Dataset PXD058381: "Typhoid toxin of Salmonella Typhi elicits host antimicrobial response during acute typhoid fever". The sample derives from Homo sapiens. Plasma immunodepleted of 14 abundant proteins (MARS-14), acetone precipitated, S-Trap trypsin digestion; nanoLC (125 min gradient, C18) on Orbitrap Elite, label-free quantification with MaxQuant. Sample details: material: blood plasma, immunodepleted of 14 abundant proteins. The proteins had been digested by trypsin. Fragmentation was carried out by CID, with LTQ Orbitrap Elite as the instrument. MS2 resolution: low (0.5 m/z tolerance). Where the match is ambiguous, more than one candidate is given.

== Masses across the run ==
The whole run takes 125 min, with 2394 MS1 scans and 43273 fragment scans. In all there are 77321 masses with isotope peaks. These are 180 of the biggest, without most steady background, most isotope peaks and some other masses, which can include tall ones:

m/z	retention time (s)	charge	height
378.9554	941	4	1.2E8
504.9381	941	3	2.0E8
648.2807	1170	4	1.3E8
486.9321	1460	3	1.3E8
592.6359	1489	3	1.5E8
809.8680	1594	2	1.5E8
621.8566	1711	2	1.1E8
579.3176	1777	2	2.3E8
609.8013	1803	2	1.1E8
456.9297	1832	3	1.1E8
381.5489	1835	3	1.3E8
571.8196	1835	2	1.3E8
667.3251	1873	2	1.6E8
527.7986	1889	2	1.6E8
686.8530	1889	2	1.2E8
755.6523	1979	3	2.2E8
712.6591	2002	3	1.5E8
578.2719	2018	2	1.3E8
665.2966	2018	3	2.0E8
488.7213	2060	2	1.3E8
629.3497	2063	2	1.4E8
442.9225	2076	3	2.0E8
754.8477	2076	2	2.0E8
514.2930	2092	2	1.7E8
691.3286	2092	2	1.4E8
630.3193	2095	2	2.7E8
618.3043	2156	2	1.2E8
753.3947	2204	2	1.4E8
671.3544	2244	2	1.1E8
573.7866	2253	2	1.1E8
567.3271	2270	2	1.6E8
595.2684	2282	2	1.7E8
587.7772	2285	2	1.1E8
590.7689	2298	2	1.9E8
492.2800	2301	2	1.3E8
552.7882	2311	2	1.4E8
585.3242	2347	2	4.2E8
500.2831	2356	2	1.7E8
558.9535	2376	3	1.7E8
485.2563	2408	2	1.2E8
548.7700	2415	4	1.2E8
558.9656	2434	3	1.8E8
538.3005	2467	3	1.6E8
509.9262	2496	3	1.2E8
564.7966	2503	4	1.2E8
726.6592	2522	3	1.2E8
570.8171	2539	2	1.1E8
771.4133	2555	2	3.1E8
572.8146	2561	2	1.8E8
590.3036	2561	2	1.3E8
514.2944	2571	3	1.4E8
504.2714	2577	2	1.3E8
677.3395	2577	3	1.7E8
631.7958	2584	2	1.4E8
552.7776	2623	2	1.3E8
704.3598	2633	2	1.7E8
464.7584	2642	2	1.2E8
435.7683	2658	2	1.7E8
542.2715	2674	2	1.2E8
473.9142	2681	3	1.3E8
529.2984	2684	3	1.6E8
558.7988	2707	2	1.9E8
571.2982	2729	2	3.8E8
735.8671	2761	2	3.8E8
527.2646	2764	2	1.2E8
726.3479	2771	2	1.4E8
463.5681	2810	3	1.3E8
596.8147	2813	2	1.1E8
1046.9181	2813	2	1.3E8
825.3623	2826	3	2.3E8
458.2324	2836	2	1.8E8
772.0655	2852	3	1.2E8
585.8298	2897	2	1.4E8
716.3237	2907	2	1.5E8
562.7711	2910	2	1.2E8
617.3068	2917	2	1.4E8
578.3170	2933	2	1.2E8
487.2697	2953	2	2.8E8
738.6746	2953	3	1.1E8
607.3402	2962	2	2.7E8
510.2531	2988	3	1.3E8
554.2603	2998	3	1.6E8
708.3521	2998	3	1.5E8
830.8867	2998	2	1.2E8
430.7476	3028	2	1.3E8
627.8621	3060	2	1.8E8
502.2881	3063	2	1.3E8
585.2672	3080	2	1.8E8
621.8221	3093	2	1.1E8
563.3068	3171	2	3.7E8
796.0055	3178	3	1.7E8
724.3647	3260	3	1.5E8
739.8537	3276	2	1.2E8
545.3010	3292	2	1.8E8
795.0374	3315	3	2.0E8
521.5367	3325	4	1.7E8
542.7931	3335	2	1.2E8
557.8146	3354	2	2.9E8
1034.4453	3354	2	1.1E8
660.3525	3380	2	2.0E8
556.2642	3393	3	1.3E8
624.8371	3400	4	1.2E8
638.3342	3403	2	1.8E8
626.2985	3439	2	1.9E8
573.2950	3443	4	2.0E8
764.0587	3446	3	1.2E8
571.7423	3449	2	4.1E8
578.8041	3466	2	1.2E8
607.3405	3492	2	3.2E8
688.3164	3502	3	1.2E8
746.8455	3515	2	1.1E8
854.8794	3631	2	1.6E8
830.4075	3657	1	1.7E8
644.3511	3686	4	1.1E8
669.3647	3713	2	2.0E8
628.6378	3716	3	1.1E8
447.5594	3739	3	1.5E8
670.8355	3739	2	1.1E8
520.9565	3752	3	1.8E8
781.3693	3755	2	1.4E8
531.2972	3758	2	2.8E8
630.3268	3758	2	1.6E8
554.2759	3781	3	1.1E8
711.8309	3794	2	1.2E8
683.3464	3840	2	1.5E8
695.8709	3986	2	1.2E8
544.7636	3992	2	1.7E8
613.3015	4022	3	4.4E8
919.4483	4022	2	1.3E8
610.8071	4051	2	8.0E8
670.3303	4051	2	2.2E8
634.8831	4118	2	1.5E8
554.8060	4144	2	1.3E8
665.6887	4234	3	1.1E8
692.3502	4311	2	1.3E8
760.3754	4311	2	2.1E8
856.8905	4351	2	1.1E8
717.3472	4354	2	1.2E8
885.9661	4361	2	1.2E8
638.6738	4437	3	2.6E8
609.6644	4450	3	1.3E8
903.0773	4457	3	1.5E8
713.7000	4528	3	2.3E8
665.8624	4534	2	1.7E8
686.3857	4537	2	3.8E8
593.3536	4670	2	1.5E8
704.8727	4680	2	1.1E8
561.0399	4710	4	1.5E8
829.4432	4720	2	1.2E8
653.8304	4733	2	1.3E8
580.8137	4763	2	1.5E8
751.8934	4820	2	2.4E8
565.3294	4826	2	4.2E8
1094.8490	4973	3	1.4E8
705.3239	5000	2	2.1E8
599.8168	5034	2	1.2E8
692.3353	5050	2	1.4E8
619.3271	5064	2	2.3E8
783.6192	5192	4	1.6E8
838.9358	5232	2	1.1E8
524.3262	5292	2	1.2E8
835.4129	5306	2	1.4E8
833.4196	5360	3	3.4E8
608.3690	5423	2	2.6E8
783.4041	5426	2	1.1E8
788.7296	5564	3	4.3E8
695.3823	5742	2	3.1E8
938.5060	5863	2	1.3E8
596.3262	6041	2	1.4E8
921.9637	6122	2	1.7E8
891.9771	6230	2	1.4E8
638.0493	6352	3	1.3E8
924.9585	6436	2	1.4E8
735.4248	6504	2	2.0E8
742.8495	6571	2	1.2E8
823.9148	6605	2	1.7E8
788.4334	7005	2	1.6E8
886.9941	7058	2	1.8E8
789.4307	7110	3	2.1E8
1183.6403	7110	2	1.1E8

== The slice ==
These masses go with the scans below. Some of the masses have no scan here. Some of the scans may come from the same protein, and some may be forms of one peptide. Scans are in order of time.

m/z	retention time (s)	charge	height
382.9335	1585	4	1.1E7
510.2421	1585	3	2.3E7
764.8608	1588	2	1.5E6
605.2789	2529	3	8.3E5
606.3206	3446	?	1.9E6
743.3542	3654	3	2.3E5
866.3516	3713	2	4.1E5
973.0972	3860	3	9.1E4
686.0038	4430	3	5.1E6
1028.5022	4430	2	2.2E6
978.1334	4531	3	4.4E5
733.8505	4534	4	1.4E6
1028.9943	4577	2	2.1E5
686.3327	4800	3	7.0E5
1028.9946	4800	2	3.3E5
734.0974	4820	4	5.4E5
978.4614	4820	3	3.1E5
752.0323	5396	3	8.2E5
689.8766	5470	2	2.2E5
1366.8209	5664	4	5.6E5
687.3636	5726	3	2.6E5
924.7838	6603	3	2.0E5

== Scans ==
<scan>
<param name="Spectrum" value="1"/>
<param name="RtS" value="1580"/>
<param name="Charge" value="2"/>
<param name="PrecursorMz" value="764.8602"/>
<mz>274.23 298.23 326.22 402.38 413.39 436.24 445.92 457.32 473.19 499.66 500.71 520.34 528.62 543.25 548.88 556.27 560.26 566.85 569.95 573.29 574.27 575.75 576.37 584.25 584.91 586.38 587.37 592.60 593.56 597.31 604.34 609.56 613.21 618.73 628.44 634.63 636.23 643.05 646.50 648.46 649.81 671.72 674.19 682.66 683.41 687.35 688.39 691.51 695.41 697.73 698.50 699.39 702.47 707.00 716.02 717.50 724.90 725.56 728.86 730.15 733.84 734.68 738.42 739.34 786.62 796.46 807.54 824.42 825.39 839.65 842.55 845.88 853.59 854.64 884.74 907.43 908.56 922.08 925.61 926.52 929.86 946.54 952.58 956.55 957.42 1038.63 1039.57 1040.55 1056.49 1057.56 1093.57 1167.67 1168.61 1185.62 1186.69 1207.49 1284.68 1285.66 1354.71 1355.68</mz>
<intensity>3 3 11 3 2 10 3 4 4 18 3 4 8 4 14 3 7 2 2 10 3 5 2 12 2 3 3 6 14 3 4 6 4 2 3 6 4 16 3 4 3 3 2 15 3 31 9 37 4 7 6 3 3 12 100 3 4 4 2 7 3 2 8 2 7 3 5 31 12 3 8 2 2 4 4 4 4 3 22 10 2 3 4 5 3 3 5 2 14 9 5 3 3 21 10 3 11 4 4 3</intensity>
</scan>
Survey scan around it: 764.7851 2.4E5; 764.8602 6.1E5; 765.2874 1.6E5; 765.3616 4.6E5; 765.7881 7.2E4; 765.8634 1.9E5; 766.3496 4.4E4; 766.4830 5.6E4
Explained peaks: 691.51 is y11++; 824.42 is y6; 687.35 is y5; 925.61 is y7; 1185.62 is y9; 643.05 is y10++; 1056.49 is y8; 593.56 is y9++; 825.39 is y6 isotope; 584.25 is y9-H2O++; 1284.68 is y10; 326.22 is b3-H2O; 436.24 is y3; 1186.69 is y9 isotope; 926.52 is y7 isotope; 573.29 is y4; 688.39 is y5 isotope; 1057.56 is y8 isotope; 842.55 is b7; 528.62 is y8++; 1093.57 is b9; 956.55 is b8; 473.19 is b4; 1285.66 is y10 isotope; 1354.71 is b11; 604.34 is b5; 907.43 is y7-H2O; 1207.49 is b10; 586.38 is b5-H2O; 1355.68 is b11 isotope; 556.27 is y4-NH3; 957.42 is b8 isotope; 574.27 is y4 isotope; 576.37 is a5
Top hit: FPVEMTHNHNFR
P(correct): 99%

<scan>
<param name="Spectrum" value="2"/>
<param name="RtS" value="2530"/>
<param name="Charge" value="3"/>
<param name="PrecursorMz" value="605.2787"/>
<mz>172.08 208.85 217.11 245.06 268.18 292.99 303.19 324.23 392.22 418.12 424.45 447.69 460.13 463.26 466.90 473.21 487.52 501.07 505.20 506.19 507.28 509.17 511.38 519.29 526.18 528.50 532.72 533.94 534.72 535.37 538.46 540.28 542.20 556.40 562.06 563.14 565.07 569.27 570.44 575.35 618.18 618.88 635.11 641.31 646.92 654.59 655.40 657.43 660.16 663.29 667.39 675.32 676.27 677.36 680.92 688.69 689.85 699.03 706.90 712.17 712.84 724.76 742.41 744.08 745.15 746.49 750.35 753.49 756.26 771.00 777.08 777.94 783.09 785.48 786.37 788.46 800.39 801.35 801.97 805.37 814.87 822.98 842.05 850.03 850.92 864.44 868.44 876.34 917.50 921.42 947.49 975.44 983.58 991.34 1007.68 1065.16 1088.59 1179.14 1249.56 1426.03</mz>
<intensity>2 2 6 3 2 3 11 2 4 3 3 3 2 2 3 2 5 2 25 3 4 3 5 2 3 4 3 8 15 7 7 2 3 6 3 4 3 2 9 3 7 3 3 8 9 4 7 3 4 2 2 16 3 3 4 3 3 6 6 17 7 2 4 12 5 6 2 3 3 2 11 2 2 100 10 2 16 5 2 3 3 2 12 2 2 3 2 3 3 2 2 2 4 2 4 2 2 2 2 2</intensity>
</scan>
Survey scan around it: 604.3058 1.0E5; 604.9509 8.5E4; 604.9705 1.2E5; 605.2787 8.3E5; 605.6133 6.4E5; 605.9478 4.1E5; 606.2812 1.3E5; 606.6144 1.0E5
Explained peaks: 785.48 is y14++; 505.20 is y4; 712.17 is y13++; 675.32 is y6; 534.72 is b9++; 842.05 is y15++; 777.08 is y14-NH3++; 303.19 is y2; 570.44 is b10++; 655.40 is b12++; 217.11 is a2; 746.49 is y7; 507.28 is b4; 392.22 is b3; 506.19 is y4 isotope; 756.26 is b14++; 245.06 is b2; 676.27 is y6 isotope; 418.12 is y3; 532.72 is y10++; 750.35 is b6; 921.42 is b8
Top hit: MLFDKN(+0.98)GNM(+15.99)AGISDQR
P(correct): 95%

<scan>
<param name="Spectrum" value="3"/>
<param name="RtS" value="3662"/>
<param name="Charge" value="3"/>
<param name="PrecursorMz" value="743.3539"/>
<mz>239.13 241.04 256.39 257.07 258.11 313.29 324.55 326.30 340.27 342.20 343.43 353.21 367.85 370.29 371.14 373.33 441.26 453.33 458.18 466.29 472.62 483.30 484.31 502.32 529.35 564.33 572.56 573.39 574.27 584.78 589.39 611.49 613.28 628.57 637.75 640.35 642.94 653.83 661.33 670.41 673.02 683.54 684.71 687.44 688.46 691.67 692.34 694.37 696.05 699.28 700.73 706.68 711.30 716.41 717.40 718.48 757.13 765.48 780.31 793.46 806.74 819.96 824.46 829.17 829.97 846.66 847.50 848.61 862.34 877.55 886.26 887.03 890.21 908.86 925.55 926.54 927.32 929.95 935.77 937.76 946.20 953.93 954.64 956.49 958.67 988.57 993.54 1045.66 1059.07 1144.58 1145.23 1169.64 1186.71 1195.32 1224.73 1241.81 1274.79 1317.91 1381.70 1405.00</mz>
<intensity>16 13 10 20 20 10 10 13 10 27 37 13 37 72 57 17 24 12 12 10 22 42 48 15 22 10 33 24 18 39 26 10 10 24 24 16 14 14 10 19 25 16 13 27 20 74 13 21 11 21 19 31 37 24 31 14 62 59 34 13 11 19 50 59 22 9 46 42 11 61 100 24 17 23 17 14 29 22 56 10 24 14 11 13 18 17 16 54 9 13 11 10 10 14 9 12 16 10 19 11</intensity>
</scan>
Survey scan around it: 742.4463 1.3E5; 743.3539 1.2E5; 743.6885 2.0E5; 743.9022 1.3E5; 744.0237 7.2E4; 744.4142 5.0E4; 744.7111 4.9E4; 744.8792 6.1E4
Against scan 1, this peptide measures about 699.33 Da heavier. The peaks in common include scan 1's y5, y6, y7, y10++ and y11++.
Explained peaks: 886.26 is y14++; 691.67 is y11++; 829.17 is y13++; 935.77 is y15++; 824.46 is y6; 847.50 is b7; 572.56 is b5; 687.44 is y5; 1381.70 is y11; 670.41 is y5-NH3; 925.55 is y7; 642.94 is y10++; 953.93 is b16++; 458.18 is b4
Top hit: (+27.99)-GSWVNKFPVEMTHNHNFR
P(correct): 80%
Alternatives: GS(+27.99)WVNKFPVEMTHNHNFR (confidence 5%)
Positional isomers that this scan does not fully resolve.

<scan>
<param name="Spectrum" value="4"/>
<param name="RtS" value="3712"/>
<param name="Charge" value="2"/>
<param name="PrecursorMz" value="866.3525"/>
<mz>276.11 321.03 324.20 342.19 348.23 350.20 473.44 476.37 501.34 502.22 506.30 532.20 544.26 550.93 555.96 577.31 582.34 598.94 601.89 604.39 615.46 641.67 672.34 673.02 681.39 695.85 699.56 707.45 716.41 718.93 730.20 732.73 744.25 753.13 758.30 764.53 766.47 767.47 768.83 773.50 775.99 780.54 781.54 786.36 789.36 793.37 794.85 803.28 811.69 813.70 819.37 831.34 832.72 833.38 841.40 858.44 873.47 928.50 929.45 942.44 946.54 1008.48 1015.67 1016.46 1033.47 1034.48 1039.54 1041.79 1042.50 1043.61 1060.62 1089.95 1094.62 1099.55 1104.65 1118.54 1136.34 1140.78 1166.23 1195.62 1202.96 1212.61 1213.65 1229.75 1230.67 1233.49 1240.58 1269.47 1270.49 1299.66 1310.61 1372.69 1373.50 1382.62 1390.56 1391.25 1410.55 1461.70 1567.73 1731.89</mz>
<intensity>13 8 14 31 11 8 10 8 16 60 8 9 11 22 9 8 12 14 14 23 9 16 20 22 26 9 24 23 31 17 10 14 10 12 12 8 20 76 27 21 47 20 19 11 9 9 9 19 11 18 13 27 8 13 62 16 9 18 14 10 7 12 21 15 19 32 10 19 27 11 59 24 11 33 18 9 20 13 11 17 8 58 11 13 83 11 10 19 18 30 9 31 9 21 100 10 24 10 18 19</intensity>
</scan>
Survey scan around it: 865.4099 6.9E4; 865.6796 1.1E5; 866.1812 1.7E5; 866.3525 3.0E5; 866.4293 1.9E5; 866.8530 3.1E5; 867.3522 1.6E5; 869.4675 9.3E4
Explained peaks: 1390.56 is b12; 1230.67 is b11; 841.40 is b7-H2O; 502.22 is y3; 1060.62 is b9; 1212.61 is b11-H2O; 775.99 is b13++; 1099.55 is b10-H2O; 342.19 is y2; 1372.69 is b12-H2O; 1042.50 is b9-H2O; 681.39 is b6-H2O; 699.56 is b6; 1382.62 is y11; 773.50 is y12++; 672.34 is y5; 1033.47 is y8; 1269.47 is y10; 1270.49 is y10 isotope; 928.50 is b8-H2O; 324.20 is y2-H2O; 582.34 is b5-H2O; 786.36 is y6; 1043.61 is b9-H2O isotope; 615.46 is y4; 873.47 is y7; 1373.50 is b12-H2O isotope; 764.53 is y12-H2O++; 350.20 is b3; 946.54 is b8
Top hit: EGYLHVC(+57.02)SNGLC(+57.02)C(+57.02)Y
P(correct): 99%

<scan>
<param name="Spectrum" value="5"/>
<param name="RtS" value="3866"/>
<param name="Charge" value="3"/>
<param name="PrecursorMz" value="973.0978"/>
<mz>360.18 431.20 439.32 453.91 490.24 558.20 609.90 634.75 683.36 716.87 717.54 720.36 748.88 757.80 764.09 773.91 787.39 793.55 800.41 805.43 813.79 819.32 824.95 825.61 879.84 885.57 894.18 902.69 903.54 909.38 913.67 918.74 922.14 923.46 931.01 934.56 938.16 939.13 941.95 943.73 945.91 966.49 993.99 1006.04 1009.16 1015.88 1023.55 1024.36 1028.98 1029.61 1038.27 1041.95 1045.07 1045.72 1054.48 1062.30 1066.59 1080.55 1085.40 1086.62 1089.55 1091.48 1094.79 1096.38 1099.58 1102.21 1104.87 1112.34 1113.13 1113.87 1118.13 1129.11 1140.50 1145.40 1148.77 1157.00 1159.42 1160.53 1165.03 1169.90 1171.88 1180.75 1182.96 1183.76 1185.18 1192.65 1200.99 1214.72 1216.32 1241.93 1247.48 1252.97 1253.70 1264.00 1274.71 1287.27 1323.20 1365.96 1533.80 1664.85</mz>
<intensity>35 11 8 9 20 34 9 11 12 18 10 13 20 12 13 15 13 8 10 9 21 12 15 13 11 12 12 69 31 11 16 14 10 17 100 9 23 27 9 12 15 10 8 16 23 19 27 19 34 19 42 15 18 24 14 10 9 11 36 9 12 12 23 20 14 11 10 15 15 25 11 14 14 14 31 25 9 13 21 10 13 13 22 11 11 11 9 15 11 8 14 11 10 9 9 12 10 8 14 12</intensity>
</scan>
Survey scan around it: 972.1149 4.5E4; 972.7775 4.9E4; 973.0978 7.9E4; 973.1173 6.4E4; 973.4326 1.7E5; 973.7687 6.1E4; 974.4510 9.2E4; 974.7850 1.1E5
Explained peaks: 931.01 is y27+++; 1038.27 is y20++; 558.20 is b5; 1028.98 is y20-H2O++; 1023.55 is y10; 1157.00 is b22++; 1094.79 is y21++; 490.24 is y5; 1024.36 is y10 isotope; 1214.72 is b23++; 824.95 is y16++; 1041.95 is b20++; 1099.58 is b21++; 1180.75 is y23++; 720.36 is y7; 1160.53 is y11; 1216.32 is y24++; 966.49 is y9
Top hit: (+27.99)-VPFDAATLHTSTAM(+15.99)AAQHGMDDDGTGQK
P(correct): 75%

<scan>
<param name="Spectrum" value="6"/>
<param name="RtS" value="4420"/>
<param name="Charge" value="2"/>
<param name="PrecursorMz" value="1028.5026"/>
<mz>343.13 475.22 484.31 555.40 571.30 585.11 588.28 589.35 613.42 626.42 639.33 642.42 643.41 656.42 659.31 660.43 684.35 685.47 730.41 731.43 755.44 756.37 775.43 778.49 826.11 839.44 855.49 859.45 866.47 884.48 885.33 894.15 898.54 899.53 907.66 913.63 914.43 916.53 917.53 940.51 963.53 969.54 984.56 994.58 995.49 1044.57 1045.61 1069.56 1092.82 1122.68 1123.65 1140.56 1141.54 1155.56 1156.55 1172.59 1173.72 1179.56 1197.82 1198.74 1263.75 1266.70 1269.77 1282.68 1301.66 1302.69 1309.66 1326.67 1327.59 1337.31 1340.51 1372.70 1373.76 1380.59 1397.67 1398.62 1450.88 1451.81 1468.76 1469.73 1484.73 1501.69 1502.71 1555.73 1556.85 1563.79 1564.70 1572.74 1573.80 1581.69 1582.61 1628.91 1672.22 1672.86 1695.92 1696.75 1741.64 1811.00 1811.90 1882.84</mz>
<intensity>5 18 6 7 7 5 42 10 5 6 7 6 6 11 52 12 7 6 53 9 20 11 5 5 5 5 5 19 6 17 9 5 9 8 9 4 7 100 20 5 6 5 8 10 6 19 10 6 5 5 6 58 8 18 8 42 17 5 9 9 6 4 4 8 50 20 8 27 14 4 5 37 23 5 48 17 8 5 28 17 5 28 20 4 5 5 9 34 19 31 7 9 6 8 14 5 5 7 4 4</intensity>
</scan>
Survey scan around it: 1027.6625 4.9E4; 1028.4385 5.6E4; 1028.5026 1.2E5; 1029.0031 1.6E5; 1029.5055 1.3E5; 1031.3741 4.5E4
Explained peaks: 916.53 is y9; 1140.56 is b11; 730.41 is y7; 659.31 is y6; 1301.66 is y12; 1397.67 is b14; 1172.59 is y11; 588.28 is y5; 1372.70 is y13; 1572.74 is y15; 1581.69 is b16; 1501.69 is y14; 1468.76 is b15; 1326.67 is b13; 1373.76 is y13 isotope; 755.44 is b8; 917.53 is y9 isotope; 1502.71 is y14 isotope; 1302.69 is y12 isotope; 1573.80 is y15 isotope; 859.45 is y8; 1044.57 is y10; 1155.56 is y11-NH3; 475.22 is y4; 1173.72 is y11 isotope; 1469.73 is b15 isotope; 1398.62 is b14 isotope; 884.48 is b9; 1695.92 is b17; 1327.59 is b13 isotope; 660.43 is y6 isotope; 656.42 is a7; 756.37 is b8 isotope; 589.35 is y5 isotope; 1045.61 is y10 isotope; 994.58 is b10-H2O; 731.43 is y7 isotope; 898.54 is y9-H2O or y18-H2O++; 1564.70 is b16-NH3; 885.33 is b9 isotope; 907.66 is y18++; 1141.54 is b11 isotope; 1156.55 is y11-NH3 isotope; 1309.66 is b13-NH3; 984.56 is a10; 555.40 is b6; 1811.00 is b18; 571.30 is y5-NH3; 1582.61 is b16 isotope; 684.35 is b7; 484.31 is b5; 866.47 is b9-H2O; 1123.65 is b11-NH3; 1122.68 is b11-H2O; 1563.79 is b16-H2O; 1380.59 is b14-NH3; 1179.56 is b12-H2O; 1484.73 is y14-NH3; 1696.75 is b17 isotope; 1556.85 is y15-NH3 isotope; 343.13 is y3-H2O; 1811.90 is b18 isotope; 1555.73 is y15-NH3
Top hit: LEAAVAEAEQQGEAALNDAR
P(correct): 99%

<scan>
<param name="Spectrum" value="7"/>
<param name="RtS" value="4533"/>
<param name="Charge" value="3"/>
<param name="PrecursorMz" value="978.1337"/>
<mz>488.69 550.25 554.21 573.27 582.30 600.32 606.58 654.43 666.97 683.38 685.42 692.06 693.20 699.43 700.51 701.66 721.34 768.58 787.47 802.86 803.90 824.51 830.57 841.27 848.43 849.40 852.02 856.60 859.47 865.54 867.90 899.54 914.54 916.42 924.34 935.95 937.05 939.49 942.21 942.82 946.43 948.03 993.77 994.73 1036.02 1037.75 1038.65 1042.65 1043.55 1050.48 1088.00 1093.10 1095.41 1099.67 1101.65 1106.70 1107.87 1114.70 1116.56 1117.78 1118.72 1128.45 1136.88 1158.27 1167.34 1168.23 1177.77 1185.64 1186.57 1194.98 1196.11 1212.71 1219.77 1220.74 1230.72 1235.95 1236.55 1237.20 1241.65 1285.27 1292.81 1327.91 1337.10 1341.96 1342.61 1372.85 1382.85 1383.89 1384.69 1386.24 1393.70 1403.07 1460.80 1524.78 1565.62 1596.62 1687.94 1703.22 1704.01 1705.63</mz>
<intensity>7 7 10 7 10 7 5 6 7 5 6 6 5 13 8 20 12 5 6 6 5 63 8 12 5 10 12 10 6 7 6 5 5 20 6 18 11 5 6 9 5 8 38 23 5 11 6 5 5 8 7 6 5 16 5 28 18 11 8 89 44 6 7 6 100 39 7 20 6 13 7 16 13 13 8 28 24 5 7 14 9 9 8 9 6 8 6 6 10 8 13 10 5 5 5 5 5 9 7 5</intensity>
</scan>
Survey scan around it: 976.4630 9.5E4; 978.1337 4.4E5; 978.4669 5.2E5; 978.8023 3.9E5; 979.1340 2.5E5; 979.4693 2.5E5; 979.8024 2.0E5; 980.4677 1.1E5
Compared with scan 4, the neutral mass is about 1200.69 Da heavier. Recurring here: scan 4's b6, b8 and b11.
Explained peaks: 1167.34 is y19++; 1117.78 is y18++; 824.51 is y20+++; 993.77 is y8; 1235.95 is y20++; 1106.70 is y9; 994.73 is y8 isotope; 916.42 is y22+++; 1185.64 is b19-H2O++; 701.66 is y6; 1107.87 is y9 isotope; 1212.71 is b11-H2O; 1099.67 is b10-H2O; 699.43 is b6; 1194.98 is b19++; 1219.77 is y10; 852.02 is y13++; 1037.75 is y17++; 554.21 is y9++; 1384.69 is b23-H2O++; 582.30 is b5-H2O; 830.57 is y7; 1230.72 is b11; 600.32 is b5; 1382.85 is y11; 1383.89 is y11 isotope; 859.47 is b7; 1042.65 is b9-H2O; 946.43 is b8
Top hit: EGYLHVC(+57.02)SNGLC(+57.02)C(+57.02)YLLYERPTLSK
P(correct): 99%

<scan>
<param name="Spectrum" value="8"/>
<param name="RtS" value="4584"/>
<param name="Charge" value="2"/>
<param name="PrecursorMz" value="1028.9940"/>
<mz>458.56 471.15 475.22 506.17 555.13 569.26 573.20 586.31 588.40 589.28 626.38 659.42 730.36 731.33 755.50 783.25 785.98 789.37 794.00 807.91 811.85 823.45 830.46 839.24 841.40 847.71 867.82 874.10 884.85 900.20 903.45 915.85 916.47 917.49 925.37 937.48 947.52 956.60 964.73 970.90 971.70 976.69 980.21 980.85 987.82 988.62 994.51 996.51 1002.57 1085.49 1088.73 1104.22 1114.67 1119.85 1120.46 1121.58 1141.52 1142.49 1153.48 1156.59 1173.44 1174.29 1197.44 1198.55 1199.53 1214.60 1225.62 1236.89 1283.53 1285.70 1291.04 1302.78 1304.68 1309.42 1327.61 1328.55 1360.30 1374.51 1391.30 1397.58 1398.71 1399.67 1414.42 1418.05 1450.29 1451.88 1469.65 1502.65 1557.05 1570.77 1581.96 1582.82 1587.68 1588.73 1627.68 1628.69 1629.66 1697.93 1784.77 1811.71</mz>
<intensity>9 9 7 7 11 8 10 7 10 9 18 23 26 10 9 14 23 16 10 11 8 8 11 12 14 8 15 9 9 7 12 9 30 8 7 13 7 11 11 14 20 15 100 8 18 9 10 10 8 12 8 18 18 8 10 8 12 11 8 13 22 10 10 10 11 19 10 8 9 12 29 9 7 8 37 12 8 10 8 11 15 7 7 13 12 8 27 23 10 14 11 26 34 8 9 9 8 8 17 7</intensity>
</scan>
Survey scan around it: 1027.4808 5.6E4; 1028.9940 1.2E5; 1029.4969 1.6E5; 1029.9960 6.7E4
Compared with scan 6, the neutral mass is about 0.98 Da heavier. The peaks in common include scan 6's b8, y4, y5, y6, y7 and y9.
Explained peaks: 1327.61 is b13; 916.47 is y9; 1469.65 is b15; 730.36 is y7; 1582.82 is b16; 659.42 is y6; 1502.65 is y14; 1173.44 is y11; 1398.71 is b14; 841.40 is y8-H2O; 1141.52 is b11; 1328.55 is b13 isotope; 1142.49 is b11 isotope; 1174.29 is y11 isotope; 588.40 is y5; 731.33 is y7 isotope; 994.51 is b10-H2O; 755.50 is b8; 917.49 is y9 isotope; 1811.71 is b18; 475.22 is y4; 1399.67 is b14 isotope
Top hit: LEAAVAEAEQQ(+0.98)GEAALNDAR
P(correct): 70%
Alternatives: LEAAVAEAEQ(+0.98)QGEAALNDAR (confidence 30%)
Positional isomers that this scan does not fully resolve.

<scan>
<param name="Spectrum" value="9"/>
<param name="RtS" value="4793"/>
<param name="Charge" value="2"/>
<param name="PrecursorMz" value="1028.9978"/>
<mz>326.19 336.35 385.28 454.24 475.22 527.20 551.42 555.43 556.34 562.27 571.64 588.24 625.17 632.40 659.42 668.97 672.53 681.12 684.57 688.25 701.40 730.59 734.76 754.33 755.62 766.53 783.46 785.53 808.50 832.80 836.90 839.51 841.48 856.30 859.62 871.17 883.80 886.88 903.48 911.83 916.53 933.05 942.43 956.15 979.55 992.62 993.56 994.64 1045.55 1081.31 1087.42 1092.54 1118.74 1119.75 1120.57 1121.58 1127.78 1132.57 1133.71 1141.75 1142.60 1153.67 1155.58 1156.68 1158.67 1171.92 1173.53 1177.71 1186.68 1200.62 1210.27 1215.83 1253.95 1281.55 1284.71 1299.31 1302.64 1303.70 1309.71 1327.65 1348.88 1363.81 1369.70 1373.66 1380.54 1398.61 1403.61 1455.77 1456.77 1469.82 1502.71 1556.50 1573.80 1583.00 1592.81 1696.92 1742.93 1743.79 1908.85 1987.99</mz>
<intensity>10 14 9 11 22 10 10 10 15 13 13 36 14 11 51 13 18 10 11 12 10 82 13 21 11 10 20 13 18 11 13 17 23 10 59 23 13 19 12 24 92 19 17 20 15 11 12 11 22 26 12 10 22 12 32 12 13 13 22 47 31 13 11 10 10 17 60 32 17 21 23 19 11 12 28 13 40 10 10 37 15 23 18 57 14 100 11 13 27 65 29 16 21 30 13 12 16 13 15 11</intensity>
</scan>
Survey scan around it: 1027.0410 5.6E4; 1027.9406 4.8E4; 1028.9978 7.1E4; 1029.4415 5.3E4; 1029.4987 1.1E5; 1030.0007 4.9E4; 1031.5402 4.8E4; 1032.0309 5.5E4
Compared with scan 6, the neutral mass is about 0.99 Da heavier. Shared peaks include that scan's b7, b8, y4, y5, y6, y7, y8 and y9.
Explained peaks: 1398.61 is b14; 916.53 is y9; 730.59 is y7; 1469.82 is b15; 1173.53 is y11; 859.62 is y8; 1373.66 is y13; 659.42 is y6; 1141.75 is b11; 1302.64 is y12; 1327.65 is b13; 588.24 is y5; 1142.60 is b11 isotope; 1583.00 is b16; 1502.71 is y14; 841.48 is y8-H2O; 475.22 is y4; 1045.55 is y10; 1573.80 is y15; 1696.92 is b17; 684.57 is b7; 755.62 is b8; 1155.58 is y11-H2O; 1156.68 is y11-H2O isotope; 1309.71 is b13-H2O; 1303.70 is y12 isotope; 555.43 is b6; 385.28 is b4
Top hit: LEAAVAEAEQQ(+0.98)GEAALNDAR
P(correct): 98%

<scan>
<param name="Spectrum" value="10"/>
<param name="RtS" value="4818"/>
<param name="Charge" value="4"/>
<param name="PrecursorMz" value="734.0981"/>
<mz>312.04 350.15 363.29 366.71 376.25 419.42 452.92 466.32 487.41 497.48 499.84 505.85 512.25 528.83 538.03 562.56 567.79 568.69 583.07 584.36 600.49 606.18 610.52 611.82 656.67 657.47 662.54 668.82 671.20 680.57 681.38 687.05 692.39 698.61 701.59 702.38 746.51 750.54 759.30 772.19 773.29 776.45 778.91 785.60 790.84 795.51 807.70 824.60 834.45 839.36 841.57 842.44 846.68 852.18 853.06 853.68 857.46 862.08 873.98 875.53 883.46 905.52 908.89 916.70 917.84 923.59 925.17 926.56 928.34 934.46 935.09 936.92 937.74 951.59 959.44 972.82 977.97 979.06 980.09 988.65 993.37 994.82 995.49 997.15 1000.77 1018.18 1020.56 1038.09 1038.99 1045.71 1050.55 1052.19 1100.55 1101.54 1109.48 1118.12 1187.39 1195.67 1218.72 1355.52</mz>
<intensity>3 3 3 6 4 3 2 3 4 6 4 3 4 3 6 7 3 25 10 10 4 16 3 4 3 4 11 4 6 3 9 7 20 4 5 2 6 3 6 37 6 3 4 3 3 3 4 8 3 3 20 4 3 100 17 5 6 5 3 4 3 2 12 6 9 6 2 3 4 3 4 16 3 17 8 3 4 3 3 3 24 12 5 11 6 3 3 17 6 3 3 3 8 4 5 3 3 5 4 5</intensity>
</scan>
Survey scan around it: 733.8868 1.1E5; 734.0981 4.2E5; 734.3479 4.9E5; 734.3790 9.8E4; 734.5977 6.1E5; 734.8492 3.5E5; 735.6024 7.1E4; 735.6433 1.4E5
Relative to scan 7, the neutral mass is about 0.98 Da heavier. The peaks in common include that scan's y8, y13++, y17++ and y20+++.
Explained peaks: 852.18 is y13++; 772.19 is y12++; 568.69 is y13+++; 993.37 is y8; 1038.09 is y17++; 936.92 is y15++; 606.18 is y14+++; 908.89 is y14++; 994.82 is y16++; 681.38 is b6-H2O; 824.60 is y20+++; 1100.55 is b10-H2O; 1101.54 is b10-H2O isotope
Top hit: EGYLHVC(+57.02)SN(+0.98)GLC(+57.02)C(+57.02)YLLYERPTLSK
P(correct): 80%

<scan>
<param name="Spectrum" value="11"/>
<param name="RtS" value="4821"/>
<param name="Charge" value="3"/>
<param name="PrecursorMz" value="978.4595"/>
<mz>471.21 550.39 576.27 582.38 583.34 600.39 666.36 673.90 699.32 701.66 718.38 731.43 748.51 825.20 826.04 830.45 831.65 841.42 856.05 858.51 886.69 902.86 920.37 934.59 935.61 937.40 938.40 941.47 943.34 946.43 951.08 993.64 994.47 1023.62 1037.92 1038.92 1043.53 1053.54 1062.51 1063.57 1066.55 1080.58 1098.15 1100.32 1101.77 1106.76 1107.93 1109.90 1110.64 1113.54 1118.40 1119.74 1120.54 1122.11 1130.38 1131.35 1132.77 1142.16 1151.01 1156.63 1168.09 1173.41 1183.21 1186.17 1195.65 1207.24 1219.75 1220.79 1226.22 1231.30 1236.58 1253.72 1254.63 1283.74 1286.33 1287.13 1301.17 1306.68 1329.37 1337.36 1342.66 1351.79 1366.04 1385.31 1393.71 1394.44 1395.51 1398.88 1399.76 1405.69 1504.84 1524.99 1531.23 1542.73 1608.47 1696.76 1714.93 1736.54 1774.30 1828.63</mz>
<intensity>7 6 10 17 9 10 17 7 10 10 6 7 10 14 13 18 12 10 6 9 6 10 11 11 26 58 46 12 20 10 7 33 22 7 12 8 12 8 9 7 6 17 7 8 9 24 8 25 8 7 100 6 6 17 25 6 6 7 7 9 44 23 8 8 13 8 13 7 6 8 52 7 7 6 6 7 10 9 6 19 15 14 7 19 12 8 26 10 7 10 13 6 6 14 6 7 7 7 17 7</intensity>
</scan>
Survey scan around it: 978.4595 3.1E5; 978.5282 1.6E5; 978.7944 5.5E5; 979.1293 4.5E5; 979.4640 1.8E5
Relative to scan 7, this peptide measures about 0.98 Da heavier. Recurring here: that scan's b6, b8, y6, y7, y8, y9, y10 and y17++.
Explained peaks: 1118.40 is b10 or y18++; 937.40 is y15++; 1236.58 is y20++; 993.64 is y8; 935.61 is y23+++; 1106.76 is y9; 1385.31 is b23-H2O++; 830.45 is y7; 582.38 is b5-H2O; 1542.73 is y12; 1219.75 is y10; 1043.53 is b9-H2O or b17-H2O++; 1037.92 is y17++; 699.32 is b6; 600.39 is b5; 701.66 is y6; 841.42 is b7-H2O; 946.43 is b8; 1107.93 is y9 isotope; 1186.17 is b19-H2O++; 1220.79 is y10 isotope; 1696.76 is b14-H2O; 1283.74 is y21-H2O++
Top hit: EGYLHVC(+57.02)SN(+0.98)GLC(+57.02)C(+57.02)YLLYERPTLSK
P(correct): 90%

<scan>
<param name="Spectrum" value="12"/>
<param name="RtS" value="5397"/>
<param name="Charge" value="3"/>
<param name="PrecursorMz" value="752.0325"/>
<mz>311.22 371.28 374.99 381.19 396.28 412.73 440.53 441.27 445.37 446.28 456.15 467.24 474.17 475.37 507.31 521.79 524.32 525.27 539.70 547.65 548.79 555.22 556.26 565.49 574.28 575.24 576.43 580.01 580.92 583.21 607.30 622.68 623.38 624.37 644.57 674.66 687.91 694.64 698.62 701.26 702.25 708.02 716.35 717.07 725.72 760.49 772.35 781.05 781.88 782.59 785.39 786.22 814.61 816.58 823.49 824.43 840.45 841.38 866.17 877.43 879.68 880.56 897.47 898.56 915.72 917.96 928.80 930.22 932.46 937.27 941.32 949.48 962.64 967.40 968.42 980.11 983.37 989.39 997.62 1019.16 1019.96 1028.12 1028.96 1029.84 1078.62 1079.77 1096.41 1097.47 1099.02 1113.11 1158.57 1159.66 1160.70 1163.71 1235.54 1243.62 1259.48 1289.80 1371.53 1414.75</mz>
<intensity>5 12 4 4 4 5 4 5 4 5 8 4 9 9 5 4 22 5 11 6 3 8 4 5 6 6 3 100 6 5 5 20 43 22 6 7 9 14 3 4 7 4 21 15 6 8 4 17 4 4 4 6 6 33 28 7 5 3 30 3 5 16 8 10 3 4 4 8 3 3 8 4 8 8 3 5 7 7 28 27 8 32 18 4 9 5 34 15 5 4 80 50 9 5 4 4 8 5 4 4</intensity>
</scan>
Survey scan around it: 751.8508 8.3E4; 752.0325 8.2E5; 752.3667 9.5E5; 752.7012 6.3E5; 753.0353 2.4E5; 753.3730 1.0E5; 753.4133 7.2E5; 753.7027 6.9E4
Explained peaks: -
Top hit: no reliable match

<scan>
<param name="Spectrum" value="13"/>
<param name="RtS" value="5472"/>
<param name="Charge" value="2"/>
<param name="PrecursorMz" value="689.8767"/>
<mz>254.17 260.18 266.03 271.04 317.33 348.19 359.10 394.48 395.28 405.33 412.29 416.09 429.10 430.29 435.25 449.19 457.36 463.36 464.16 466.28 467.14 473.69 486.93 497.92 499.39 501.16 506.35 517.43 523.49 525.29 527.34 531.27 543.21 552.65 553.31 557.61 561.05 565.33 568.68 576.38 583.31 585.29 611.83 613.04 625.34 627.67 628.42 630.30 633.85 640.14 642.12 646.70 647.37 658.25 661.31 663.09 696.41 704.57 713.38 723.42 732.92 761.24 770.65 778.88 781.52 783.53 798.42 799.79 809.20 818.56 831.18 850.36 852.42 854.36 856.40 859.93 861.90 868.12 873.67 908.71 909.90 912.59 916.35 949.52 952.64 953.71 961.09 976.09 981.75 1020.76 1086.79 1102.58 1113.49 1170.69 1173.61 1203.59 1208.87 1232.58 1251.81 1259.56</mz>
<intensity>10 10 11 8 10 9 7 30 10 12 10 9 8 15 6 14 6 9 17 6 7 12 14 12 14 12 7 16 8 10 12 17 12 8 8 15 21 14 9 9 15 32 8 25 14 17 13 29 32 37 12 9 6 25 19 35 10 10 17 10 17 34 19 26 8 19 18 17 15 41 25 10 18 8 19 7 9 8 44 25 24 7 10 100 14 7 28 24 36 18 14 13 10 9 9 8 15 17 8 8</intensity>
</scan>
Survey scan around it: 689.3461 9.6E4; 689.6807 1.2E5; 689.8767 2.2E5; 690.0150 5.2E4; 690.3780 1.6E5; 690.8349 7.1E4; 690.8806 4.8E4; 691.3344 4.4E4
Explained peaks: 949.52 is y9; 818.56 is y8; 761.24 is y7; 630.30 is y6; 1232.58 is b13; 517.43 is y5; 430.29 is y4 or b5; 543.21 is b6-H2O; 317.33 is y3; 260.18 is y2; 412.29 is b5-H2O or y4-H2O; 359.10 is b4; 466.28 is y9-H2O++
Top hit: GISTAMGMISLGLK
P(correct): 99%

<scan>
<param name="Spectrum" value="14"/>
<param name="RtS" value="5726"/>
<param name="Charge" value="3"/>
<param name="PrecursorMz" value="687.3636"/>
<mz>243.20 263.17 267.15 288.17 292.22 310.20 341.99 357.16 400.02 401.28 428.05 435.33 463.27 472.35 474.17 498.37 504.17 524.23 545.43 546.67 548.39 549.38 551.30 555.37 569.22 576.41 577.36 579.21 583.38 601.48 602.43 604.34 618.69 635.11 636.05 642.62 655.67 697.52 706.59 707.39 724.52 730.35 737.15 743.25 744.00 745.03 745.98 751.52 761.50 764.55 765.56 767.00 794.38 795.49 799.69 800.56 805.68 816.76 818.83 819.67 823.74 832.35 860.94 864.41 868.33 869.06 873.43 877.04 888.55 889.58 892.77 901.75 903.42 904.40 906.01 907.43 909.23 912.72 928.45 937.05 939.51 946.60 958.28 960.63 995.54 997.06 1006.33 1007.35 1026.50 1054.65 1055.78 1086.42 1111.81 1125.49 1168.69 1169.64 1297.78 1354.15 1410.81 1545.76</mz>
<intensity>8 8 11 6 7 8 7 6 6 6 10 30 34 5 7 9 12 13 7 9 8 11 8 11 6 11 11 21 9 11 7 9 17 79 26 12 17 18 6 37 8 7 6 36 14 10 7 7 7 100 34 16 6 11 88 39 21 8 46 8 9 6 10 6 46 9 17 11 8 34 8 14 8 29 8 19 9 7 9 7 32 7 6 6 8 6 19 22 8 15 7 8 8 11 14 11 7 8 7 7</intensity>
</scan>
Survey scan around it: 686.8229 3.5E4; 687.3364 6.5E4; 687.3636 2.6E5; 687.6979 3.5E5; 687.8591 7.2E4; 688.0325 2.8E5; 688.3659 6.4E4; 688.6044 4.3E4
Explained peaks: 764.55 is y6; 799.69 is y14++; 635.11 is y17+++; 868.33 is y15++; 707.39 is b6; 743.25 is y13++; 765.56 is y6 isotope; 463.27 is b4; 889.58 is b8-H2O; 579.21 is y15+++; 907.43 is b8; 697.52 is b13++; 1054.65 is b9; 1168.69 is b11; 504.17 is y9++; 1169.64 is b11 isotope; 576.41 is b5; 903.42 is y16++; 310.20 is y2; 892.77 is y7; 292.22 is y2-H2O; 1055.78 is b9 isotope; 794.38 is b7
Top hit: (+27.99)-EPAHLMSLFGGKPMIIYK
P(correct): 80%

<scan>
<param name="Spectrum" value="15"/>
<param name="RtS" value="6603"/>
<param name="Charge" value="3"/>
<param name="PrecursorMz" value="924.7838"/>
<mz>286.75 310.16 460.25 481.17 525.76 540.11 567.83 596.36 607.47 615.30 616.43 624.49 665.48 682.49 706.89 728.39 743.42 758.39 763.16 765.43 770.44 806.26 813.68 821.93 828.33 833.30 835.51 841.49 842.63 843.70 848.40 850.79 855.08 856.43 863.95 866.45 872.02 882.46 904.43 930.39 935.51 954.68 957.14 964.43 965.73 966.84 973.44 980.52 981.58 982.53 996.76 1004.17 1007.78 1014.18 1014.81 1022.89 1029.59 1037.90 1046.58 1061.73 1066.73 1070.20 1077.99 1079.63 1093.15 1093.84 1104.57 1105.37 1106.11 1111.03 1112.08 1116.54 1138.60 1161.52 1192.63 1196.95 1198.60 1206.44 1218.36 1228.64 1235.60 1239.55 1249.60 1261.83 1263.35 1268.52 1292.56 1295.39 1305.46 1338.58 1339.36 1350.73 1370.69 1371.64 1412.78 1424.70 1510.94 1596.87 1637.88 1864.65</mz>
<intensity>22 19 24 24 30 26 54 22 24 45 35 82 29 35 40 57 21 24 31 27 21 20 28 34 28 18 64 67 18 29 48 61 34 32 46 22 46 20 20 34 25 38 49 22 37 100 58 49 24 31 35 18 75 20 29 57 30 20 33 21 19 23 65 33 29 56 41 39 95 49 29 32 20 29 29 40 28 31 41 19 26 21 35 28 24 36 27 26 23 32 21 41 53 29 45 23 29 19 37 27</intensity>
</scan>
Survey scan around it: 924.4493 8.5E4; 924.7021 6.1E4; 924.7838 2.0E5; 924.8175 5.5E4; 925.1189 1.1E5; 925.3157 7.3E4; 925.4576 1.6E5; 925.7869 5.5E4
Explained peaks: 966.84 is b18++; 841.49 is y6; 728.39 is y5; 1022.89 is b19++; 615.30 is y4; 1218.36 is b22++; 954.68 is y7; 965.73 is y16++; 1079.63 is b20++; 1029.59 is b10; 1161.52 is b21++; 828.33 is b16++; 1239.55 is y21++; 882.46 is b9-H2O; 1014.18 is b19-H2O++; 1596.87 is y13; 842.63 is y6 isotope
Top hit: VPVDPATYGQ(+0.98)FYGGDSYIILYNYR
P(correct): 60%
Alternatives: VPVDPATYGQFYGGDSYIILYNYR selected as M+1 (confidence 25%)
Either deamidation, or the instrument picked a heavier isotope.

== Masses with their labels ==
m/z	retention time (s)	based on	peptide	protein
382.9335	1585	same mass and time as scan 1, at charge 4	FPVEMTHNHNFR	SERPIND1
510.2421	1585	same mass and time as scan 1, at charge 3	FPVEMTHNHNFR	SERPIND1
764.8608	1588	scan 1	FPVEMTHNHNFR	SERPIND1
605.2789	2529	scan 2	MLFDKN(+0.98)GNM(+15.99)AGISDQR	SERPIND1
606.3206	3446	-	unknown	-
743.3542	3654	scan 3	(+27.99)-GSWVNKFPVEMTHNHNFR (site uncertain)	SERPIND1
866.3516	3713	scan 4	EGYLHVC(+57.02)SNGLC(+57.02)C(+57.02)Y	BTD
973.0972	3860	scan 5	(+27.99)-VPFDAATLHTSTAM(+15.99)AAQHGMDDDGTGQK (uncertain)	GSN, if the peptide is right
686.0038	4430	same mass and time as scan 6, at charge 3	LEAAVAEAEQQGEAALNDAR	-
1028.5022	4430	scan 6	LEAAVAEAEQQGEAALNDAR	-
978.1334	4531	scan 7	EGYLHVC(+57.02)SNGLC(+57.02)C(+57.02)YLLYERPTLSK	BTD
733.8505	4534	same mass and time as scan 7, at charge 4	EGYLHVC(+57.02)SNGLC(+57.02)C(+57.02)YLLYERPTLSK	BTD
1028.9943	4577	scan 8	LEAAVAEAEQQ(+0.98)GEAALNDAR (site uncertain)	-
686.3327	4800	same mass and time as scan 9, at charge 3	LEAAVAEAEQQ(+0.98)GEAALNDAR	-
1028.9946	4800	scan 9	LEAAVAEAEQQ(+0.98)GEAALNDAR	-
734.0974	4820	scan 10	EGYLHVC(+57.02)SN(+0.98)GLC(+57.02)C(+57.02)YLLYERPTLSK (uncertain)	BTD, if the peptide is right
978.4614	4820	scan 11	EGYLHVC(+57.02)SN(+0.98)GLC(+57.02)C(+57.02)YLLYERPTLSK	BTD
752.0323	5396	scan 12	unknown	-
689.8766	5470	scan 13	GISTAMGMISLGLK	SERPIND1
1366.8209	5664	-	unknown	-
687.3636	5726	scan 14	(+27.99)-EPAHLMSLFGGKPMIIYK (uncertain)	GSN, if the peptide is right
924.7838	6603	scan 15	VPVDPATYGQ(+0.98)FYGGDSYIILYNYR (uncertain)	GSN

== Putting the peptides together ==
- Scans 1, 2, 3 and 13: 4 peptides of Heparin cofactor 2 (SERPIND1, P05546). These scans cover residues 157-170, 297-314 and 416-431 of its 499 residues.
- Scans 4, 7 and 11: 2 peptides of Biotinidase (BTD, P43251). These scans cover residues 412-435 of its 543 residues. Scan 10 may belong here too.